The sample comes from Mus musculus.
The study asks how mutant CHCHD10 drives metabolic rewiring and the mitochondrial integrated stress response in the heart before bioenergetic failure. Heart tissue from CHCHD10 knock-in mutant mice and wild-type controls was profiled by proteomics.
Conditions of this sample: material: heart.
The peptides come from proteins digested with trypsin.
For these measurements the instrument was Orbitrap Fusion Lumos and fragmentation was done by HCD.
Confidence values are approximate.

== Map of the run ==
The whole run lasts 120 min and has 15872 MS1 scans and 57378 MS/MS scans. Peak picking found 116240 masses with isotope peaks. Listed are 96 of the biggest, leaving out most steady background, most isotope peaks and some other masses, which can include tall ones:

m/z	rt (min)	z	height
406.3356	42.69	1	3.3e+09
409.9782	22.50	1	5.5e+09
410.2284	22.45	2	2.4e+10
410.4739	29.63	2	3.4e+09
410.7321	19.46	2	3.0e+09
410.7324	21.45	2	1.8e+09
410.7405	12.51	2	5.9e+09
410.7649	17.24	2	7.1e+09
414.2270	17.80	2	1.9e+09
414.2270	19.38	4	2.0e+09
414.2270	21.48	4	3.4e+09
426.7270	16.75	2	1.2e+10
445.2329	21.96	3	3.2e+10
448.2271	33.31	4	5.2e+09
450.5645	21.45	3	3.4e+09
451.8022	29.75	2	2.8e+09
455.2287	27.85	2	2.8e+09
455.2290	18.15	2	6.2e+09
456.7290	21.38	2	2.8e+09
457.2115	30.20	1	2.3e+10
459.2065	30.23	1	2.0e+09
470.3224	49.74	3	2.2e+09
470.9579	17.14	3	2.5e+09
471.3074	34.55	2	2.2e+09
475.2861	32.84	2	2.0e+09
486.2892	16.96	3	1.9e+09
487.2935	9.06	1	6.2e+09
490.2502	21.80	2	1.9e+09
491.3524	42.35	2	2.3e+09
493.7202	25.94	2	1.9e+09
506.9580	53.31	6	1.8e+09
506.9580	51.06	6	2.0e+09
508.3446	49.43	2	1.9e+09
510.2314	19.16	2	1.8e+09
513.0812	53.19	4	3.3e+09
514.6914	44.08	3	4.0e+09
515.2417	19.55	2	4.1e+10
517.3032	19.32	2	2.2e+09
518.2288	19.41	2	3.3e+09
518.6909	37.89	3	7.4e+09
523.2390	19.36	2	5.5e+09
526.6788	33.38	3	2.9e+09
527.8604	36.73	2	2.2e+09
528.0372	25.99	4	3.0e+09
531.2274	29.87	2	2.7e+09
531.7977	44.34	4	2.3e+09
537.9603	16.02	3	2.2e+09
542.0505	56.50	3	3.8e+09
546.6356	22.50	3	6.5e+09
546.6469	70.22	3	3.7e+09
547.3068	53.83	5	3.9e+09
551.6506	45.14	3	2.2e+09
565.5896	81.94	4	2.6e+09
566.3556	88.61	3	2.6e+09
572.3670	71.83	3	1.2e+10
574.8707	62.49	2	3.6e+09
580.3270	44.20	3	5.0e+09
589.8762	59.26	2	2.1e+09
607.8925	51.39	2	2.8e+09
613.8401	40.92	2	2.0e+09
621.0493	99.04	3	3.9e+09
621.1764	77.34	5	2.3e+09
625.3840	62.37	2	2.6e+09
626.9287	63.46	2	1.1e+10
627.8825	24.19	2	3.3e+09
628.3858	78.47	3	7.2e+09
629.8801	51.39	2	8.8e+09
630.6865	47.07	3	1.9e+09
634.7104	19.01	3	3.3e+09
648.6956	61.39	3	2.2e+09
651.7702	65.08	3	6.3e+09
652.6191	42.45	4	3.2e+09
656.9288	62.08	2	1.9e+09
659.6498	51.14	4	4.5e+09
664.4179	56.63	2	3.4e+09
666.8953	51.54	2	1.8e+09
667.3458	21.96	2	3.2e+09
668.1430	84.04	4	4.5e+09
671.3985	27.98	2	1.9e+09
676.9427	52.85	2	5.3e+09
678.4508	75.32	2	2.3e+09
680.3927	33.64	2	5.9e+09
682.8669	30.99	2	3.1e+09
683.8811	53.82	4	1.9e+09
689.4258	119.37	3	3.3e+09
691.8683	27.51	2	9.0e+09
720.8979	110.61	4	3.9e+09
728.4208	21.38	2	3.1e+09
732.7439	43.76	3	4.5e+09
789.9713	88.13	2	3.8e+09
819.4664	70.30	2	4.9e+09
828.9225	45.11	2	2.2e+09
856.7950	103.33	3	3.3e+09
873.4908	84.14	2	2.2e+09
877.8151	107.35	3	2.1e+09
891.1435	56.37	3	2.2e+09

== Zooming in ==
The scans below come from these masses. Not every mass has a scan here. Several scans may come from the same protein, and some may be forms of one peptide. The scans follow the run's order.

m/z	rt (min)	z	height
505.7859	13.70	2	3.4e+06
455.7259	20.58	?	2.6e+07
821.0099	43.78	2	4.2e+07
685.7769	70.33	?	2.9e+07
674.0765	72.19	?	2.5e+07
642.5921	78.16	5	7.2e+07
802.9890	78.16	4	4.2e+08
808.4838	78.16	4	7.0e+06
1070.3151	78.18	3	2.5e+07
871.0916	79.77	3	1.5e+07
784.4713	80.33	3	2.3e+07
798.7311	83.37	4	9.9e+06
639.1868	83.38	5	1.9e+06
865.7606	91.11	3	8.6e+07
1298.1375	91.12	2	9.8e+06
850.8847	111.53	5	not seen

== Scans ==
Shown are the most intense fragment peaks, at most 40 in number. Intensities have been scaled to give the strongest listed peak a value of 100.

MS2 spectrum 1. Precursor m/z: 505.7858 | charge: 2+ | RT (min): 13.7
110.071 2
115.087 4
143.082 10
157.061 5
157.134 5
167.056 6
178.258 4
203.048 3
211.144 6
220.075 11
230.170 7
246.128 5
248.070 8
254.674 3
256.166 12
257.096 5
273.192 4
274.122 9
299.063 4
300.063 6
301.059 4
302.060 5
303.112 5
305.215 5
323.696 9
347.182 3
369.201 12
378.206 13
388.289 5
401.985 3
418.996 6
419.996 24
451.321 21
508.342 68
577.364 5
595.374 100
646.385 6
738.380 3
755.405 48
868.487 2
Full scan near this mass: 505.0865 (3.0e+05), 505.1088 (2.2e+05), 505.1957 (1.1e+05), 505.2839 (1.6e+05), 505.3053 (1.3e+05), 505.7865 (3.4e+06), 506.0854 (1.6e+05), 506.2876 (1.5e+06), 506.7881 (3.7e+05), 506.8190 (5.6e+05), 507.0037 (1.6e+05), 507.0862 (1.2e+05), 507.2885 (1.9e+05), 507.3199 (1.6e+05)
Matched peaks: y(1) +K[TMTpro] (451.321), y(2) +G (508.342), y(3) +S (595.374), y(4) +C[Carbamidomethyl] (755.405), y(4)++ (378.206), y(5) +I (868.487), b(2) +AA (143.082), b(3) +I (256.166), y(3)-H2O (577.364), y(4)-NH3 (738.380), y(4)-H2O++ (369.201), a(2) (115.087), internal C[Carbamidomethyl]S-CO (220.075), internal IC[Carbamidomethyl]-CO (246.128), internal C[Carbamidomethyl]S (248.070), internal IC[Carbamidomethyl] (274.122), tag ion (305.215)
Interpretation: AAIC[Carbamidomethyl]SGK[TMTpro]
ID confidence: secure, 98%

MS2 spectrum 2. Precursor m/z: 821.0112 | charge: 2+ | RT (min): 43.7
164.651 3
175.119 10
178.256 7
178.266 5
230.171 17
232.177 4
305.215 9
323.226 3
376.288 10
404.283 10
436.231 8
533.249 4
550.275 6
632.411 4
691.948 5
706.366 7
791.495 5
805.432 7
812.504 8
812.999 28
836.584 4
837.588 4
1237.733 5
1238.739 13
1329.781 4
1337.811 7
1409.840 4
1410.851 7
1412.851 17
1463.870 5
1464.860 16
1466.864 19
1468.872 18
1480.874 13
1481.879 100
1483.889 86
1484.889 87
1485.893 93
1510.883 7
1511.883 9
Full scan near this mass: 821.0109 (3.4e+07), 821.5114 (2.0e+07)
Matched peaks: y(1) +R (175.119), y(4) +GFG (436.231), y(5) +N (550.275), y(7) +GV (706.366), y(8) +V (805.432), y(9) +K[TMTpro] (1237.733), b(1) +[TMTpro]-V (404.283), b(2) +K[TMTpro] (836.584), y(5)-NH3 (533.249), a(1) (376.288), tag ion (305.215), b(2) 13C (837.588)
Interpretation: [TMTpro]-VK[TMTpro]VGVNGFGR
ID confidence: probable, 90%

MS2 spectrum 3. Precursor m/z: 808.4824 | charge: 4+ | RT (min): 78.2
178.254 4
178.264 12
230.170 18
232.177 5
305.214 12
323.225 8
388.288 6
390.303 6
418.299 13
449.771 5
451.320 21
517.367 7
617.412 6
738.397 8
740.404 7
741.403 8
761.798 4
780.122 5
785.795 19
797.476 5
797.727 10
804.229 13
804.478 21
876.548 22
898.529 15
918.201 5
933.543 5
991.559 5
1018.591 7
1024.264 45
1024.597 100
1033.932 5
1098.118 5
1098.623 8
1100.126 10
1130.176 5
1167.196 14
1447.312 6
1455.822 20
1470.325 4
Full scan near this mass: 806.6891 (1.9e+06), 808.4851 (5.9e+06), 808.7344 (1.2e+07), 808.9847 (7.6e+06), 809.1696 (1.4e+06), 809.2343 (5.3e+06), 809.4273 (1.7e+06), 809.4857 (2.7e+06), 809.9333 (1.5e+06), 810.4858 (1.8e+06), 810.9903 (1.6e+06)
Matched peaks: y(1) +K[TMTpro] (451.320), y(5) (876.548), b(1) +[TMTpro]-L (418.299), b(2) +V (517.367), b(6)++ (617.412), b(15)+++ (785.795), a(1) (390.303), parent-NH3++++ (804.229), tag ion (305.214), parent-NH3++++ 13C (804.478)
Interpretation: [TMTpro]-LVINGK[TMTpro]PITIFQERDPTNIK[TMTpro] with a sodium ion in place of a proton (+21.982 Da); the site is not settled
ID confidence: uncertain, 40%

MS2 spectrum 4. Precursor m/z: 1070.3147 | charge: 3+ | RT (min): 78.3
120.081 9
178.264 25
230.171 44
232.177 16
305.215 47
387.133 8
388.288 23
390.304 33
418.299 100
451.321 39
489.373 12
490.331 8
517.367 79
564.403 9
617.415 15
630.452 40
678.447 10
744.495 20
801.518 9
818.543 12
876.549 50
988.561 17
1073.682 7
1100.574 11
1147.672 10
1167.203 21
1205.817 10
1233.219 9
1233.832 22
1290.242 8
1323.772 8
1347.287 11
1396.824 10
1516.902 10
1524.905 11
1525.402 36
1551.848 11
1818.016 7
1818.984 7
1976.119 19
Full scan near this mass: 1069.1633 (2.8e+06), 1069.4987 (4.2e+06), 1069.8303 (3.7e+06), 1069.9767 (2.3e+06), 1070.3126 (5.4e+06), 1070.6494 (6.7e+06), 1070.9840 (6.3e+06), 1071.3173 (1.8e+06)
Matched peaks: y(1) +K[TMTpro] (451.321), y(2) +I (564.403), y(3) +N (678.447), y(5) +PT (876.549), y(7) +RD (1147.672), y(10) +FQE (1551.848), y(14) (1976.119), y(14)++ (988.561), y(16)++ +GK[TMTpro] (1233.219), y(17)++ +N (1290.242), b(1) +[TMTpro]-L (418.299), b(2) +V (517.367), b(3) +I (630.452), b(4) +N (744.495), b(5) +G (801.518), b(6)++ +K[TMTpro] (617.415), b(15)++ (1167.203), a(1) (390.304), a(2) (489.373), internal GK[TMTpro] (490.331), immonium F (120.081), tag ion (305.215)
Interpretation: [TMTpro]-LVINGK[TMTpro]PITIFQERDPTNIK[TMTpro]
ID confidence: secure, 99%

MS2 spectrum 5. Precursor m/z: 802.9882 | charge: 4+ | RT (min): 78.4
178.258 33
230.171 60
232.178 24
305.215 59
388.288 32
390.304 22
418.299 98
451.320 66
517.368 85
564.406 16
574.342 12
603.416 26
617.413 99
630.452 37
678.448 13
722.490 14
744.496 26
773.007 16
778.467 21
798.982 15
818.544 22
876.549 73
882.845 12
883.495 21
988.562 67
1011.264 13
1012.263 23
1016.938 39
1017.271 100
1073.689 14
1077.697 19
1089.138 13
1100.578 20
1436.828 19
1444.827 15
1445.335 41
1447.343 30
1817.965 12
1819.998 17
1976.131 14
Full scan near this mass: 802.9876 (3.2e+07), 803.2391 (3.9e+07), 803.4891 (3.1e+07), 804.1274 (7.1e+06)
Same neutral mass as scan 4, at another charge and at about the same time. Shared peaks include that scan's b(4), b(6)++, y(1), y(2), y(3), y(5), y(14) and y(14)++.
Matched peaks: y(1) +K[TMTpro] (451.320), y(2) +I (564.406), y(3) +N (678.448), y(5) +PT (876.549), y(7)++ +RD (574.342), y(12)++ (883.495), y(14) +PI (1976.131), y(14)++ (988.562), b(1) +[TMTpro]-L (418.299), b(2) +V (517.368), b(3) +I (630.452), b(4) +N (744.496), b(6)++ +GK[TMTpro] (617.413), b(9)++ +PIT (773.007), b(15)+++ (778.467), a(1) (390.304), tag ion (305.215)
Interpretation: [TMTpro]-LVINGK[TMTpro]PITIFQERDPTNIK[TMTpro]
ID confidence: secure, 99%

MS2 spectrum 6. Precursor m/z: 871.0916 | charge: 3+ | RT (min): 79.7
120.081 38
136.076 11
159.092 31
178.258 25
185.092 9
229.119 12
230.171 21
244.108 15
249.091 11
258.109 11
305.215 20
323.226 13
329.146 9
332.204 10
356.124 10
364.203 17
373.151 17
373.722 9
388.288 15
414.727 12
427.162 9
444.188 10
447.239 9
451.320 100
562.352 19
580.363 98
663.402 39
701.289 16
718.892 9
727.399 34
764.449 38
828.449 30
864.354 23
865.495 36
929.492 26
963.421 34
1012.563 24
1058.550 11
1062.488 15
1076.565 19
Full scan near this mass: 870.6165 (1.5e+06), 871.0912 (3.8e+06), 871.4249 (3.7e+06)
Matched peaks: y(1) +K[TMTpro] (451.320), y(2) +E (580.363), y(3) +M[Oxidation] (727.399), y(3)++ (364.203), y(4) +T (828.449), y(4)++ (414.727), y(5) +T (929.492), y(6) +F (1076.565), b(2) +WG (244.108), b(3) +E (373.151), b(4) +A (444.188), b(7) +GAE (701.289), b(8) +Y (864.354), b(9) +V (963.421), b(10) +V (1062.488), y(2)-H2O (562.352), y(3)-CH4SO (663.402), y(3)-CH4SO++ (332.204), y(4)-CH4SO (764.449), y(5)-CH4SO (865.495), y(6)-CH4SO (1012.563), y(6)-H2O (1058.550), internal VE (229.119), internal TM[Oxidation] (249.091), internal GEA (258.109), internal EAGA (329.146), immonium F (120.081), immonium Y (136.076), immonium W (159.092), tag ion (305.215)
Interpretation: WGEAGAEYVVESTGVFTTM[Oxidation]EK[TMTpro]
ID confidence: secure, 99%

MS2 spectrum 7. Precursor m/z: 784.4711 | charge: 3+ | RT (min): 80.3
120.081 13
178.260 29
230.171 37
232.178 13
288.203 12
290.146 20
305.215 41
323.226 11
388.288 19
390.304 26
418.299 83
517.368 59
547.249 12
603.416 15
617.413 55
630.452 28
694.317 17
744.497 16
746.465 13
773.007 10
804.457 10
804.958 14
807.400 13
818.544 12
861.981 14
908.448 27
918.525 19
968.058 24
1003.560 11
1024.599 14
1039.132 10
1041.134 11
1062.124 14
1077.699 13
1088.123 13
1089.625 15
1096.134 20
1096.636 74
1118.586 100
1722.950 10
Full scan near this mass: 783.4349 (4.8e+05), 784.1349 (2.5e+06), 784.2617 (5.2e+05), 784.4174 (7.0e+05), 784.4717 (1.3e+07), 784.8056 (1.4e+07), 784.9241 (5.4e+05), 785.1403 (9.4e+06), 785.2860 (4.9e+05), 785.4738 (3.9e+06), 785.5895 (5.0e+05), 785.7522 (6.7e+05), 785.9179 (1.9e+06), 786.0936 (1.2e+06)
Compared with scan 4, this peptide measures about 857.53 Da lighter. Shared peaks include scan 4's b(1), b(2), b(3), b(4) and b(6)++. Shifted by that mass, divided by the ion's charge: that scan's y(7) to 290.146 (y(2) here), y(10) to 694.317 (y(5) here), y(14) to 1118.586 (y(9) here), y(16)++ to 804.457 (y(11)++ here).
Matched peaks: y(2) +RD (290.146), y(4) +QE (547.249), y(5) +F (694.317), y(6) +I (807.400), y(7) +T (908.448), y(9) +PI (1118.586), y(11)++ +GK[TMTpro] (804.457), b(1) +[TMTpro]-L (418.299), b(2) +V (517.368), b(3) +I (630.452), b(4) +N (744.497), b(6)++ +GK[TMTpro] (617.413), b(9)++ +PIT (773.007), a(1) (390.304), immonium F (120.081), tag ion (305.215), y(11)++ 13C (804.958)
Interpretation: [TMTpro]-LVINGK[TMTpro]PITIFQERD
ID confidence: secure, 99%

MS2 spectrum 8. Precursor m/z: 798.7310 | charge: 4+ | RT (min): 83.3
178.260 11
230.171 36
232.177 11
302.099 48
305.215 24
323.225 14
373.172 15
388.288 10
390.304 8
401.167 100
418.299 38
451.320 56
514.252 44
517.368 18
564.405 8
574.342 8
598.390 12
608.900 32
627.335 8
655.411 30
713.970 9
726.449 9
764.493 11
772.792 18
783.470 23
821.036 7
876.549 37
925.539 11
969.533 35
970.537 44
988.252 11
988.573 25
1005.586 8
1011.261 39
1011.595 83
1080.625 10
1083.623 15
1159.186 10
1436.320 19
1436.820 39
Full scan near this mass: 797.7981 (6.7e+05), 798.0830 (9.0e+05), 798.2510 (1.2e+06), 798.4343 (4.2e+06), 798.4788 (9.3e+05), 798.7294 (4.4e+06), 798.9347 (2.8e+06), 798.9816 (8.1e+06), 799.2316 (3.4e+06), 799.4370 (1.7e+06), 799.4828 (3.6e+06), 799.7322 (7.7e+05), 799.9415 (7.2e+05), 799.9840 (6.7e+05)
Compared with scan 4, this peptide measures about 17.03 Da lighter. Recurring here: that scan's b(1), b(2), y(1), y(2) and y(5). Shifted by that mass, divided by the ion's charge: that scan's b(6)++ to 608.900.
Matched peaks: y(1) +K[TMTpro] (451.320), y(2) +I (564.405), y(5) +PTN (876.549), y(7)++ +RD (574.342), y(19)+++ (925.539), b(1) +[TMTpro]-L (418.299), b(2) +V (517.368), b(6)++ (608.900), b(8)++ +PI (713.970), b(9)++ +T (764.493), b(10)++ +I (821.036), b(15)+++ (772.792), a(1) (390.304), tag ion (305.215)
Interpretation: [TMTpro]-LVIN[Ammonia-loss]GK[TMTpro]PITIFQERDPTNIK[TMTpro]
ID confidence: favoured, 70%

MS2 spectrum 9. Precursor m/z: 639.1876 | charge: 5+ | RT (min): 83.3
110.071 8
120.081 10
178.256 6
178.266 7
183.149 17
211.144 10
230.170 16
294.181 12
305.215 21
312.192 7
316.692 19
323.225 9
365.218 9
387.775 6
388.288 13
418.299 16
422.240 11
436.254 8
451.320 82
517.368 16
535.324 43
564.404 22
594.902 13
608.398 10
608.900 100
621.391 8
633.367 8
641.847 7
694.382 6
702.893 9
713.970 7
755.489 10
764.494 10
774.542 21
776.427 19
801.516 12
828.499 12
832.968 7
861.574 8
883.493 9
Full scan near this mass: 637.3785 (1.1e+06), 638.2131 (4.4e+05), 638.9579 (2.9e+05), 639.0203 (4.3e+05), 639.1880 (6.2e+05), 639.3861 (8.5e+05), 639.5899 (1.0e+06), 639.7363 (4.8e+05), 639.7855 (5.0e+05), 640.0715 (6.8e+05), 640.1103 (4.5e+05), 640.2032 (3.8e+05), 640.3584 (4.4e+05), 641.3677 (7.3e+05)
Matched peaks: y(1) +K[TMTpro] (451.320), y(2) +I (564.404), y(9)++ (702.893), y(10)++ +F (776.427), y(11)++ +I (832.968), y(12)++ +T (883.493), b(1) +[TMTpro]-L (418.299), b(2) +V (517.368), b(6)++ (608.900), b(8)++ +PI (713.970), b(9)++ +T (764.494), y(9)-NH3++ (694.382), b(9)-H2O++ (755.489), internal PI-CO (183.149), internal PI (211.144), internal PIT-H2O (294.181), internal PIT (312.192), immonium F (120.081), tag ion (305.215)
Interpretation: [TMTpro]-LVIN[Ammonia-loss]GK[TMTpro]PITIFQERDPTNIK[TMTpro]
ID confidence: outside chance, 35%

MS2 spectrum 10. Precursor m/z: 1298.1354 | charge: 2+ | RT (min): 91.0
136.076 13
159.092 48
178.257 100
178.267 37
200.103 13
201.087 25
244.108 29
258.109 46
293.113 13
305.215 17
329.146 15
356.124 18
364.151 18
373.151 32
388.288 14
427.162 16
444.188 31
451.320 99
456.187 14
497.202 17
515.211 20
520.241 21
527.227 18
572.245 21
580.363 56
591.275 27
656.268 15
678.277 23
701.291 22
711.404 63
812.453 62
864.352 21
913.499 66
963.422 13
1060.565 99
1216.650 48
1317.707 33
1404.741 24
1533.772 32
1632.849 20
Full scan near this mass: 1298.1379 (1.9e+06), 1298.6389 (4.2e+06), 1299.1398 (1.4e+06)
Relative to scan 6, this peptide measures about 16.00 Da lighter. The peaks in common include that scan's b(2), b(3), b(4), b(7), b(8), b(9), y(1) and y(2). Shifted by that mass: scan 6's y(3) to 711.404, y(4) to 812.453, y(5) to 913.499, y(6) to 1060.565.
Matched peaks: y(1) +K[TMTpro] (451.320), y(2) +E (580.363), y(3) +M (711.404), y(4) +T (812.453), y(5) +T (913.499), y(6) +F (1060.565), y(8) +GV (1216.650), y(9) +T (1317.707), y(10) +S (1404.741), y(11) +E (1533.772), y(12) +V (1632.849), b(2) +WG (244.108), b(3) +E (373.151), b(4) +A (444.188), b(6) +GA (572.245), b(7) +E (701.291), b(8) +Y (864.352), b(9) +V (963.422), internal AGA (200.103), internal EA (201.087), internal GEA (258.109), internal EY (293.113), internal EAGA (329.146), internal AEY (364.151), immonium Y (136.076), immonium W (159.092), tag ion (305.215)
Interpretation: WGEAGAEYVVESTGVFTTMEK[TMTpro]
ID confidence: secure, 99%

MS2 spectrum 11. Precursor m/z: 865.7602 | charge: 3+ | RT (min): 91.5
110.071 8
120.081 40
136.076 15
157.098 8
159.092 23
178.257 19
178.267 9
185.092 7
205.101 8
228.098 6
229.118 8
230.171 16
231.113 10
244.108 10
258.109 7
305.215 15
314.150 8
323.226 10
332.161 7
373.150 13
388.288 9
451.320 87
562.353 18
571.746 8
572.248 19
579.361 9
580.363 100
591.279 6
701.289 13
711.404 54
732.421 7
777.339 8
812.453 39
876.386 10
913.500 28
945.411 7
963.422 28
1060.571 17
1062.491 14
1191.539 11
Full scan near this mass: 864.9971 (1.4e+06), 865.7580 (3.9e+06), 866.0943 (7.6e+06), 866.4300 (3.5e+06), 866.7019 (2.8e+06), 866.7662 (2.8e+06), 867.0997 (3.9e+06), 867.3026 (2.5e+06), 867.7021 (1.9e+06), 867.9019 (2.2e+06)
Same neutral mass as scan 10, at another charge and at about the same time. Shared peaks include scan 10's b(7), b(9), y(1), y(2), y(3), y(4), y(5) and y(6).
Matched peaks: y(1) +K[TMTpro] (451.320), y(2) +E (580.363), y(3) +M (711.404), y(4) +T (812.453), y(5) +T (913.500), y(6) +F (1060.571), b(2) +WG (244.108), b(3) +E (373.150), b(6) +AGA (572.248), b(7) +E (701.289), b(9) +YV (963.422), b(10) +V (1062.491), b(11) +E (1191.539), y(2)-H2O (562.353), b(9)-H2O (945.411), internal GV (157.098), internal VE (229.118), internal GEA (258.109), immonium F (120.081), immonium Y (136.076), immonium W (159.092), tag ion (305.215)
Interpretation: WGEAGAEYVVESTGVFTTMEK[TMTpro]
ID confidence: secure, 99%

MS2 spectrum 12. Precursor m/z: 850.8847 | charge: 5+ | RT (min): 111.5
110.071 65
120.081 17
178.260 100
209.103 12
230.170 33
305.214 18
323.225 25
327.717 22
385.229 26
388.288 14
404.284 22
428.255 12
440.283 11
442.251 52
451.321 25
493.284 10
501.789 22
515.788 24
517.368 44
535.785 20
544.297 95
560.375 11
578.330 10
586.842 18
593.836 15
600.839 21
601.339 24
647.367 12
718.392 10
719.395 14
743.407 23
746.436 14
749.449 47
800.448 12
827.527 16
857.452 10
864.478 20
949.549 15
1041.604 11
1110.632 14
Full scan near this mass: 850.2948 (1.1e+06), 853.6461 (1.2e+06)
Matched peaks: y(1) +K[TMTpro] (451.321), y(5) (749.449), y(6) +D (864.478), y(13)++ (949.549), y(15)++ +AI (1041.604), b(1) +[TMTpro]-V (404.284), b(2) +I (517.368), b(3)++ +H (327.717), b(4)++ +D (385.229), b(5)++ +N (442.251), b(6)++ +F (515.788), b(7)++ +G (544.297), b(8)++ +I (600.839), b(11)++ +VEG (743.407), b(7)-NH3++ (535.785), internal HA (209.103), immonium H (110.071), immonium F (120.081), tag ion (305.214), b(8)++ 13C (601.339)
Interpretation: [TMTpro]-VIHDNFGIVEGLMTTVHAITATQK[TMTpro]TVDGPSGK[TMTpro] isolated at M+1
ID confidence: probable, 90%

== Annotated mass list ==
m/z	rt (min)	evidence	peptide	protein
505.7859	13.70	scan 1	AAIC[Carbamidomethyl]SGK[TMTpro]	Gapdh
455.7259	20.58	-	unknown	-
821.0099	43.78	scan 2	[TMTpro]-VK[TMTpro]VGVNGFGR	Gapdh
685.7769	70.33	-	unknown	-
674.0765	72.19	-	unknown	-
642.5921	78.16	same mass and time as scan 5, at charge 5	[TMTpro]-LVINGK[TMTpro]PITIFQERDPTNIK[TMTpro]	Gapdh
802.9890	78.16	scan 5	[TMTpro]-LVINGK[TMTpro]PITIFQERDPTNIK[TMTpro]	Gapdh
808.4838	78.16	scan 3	[TMTpro]-LVINGK[TMTpro]PITIFQERDPTNIK[TMTpro] with a sodium ion in place of a proton (+21.982 Da); the site is not settled (only a guess)	Gapdh, if the peptide is right
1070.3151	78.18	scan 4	[TMTpro]-LVINGK[TMTpro]PITIFQERDPTNIK[TMTpro]	Gapdh
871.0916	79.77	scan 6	WGEAGAEYVVESTGVFTTM[Oxidation]EK[TMTpro]	Gapdh
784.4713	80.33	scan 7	[TMTpro]-LVINGK[TMTpro]PITIFQERD	Gapdh
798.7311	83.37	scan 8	[TMTpro]-LVIN[Ammonia-loss]GK[TMTpro]PITIFQERDPTNIK[TMTpro] (uncertain)	Gapdh, if the peptide is right
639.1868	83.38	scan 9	[TMTpro]-LVIN[Ammonia-loss]GK[TMTpro]PITIFQERDPTNIK[TMTpro] (only a guess)	Gapdh, if the peptide is right
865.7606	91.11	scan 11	WGEAGAEYVVESTGVFTTMEK[TMTpro]	Gapdh
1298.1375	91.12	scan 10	WGEAGAEYVVESTGVFTTMEK[TMTpro]	Gapdh
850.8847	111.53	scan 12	[TMTpro]-VIHDNFGIVEGLMTTVHAITATQK[TMTpro]TVDGPSGK[TMTpro] isolated at M+1	Gapdh

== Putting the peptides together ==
- Scans 1, 2, 4, 5, 6, 7, 10, 11 and 12: 6 peptides of Glyceraldehyde-3-phosphate dehydrogenase (Gapdh, P16858). These scans cover residues 2-11, 19-25, 65-105 and 161-192 of its 333 residues. Scans 3, 8 and 9 may belong here too.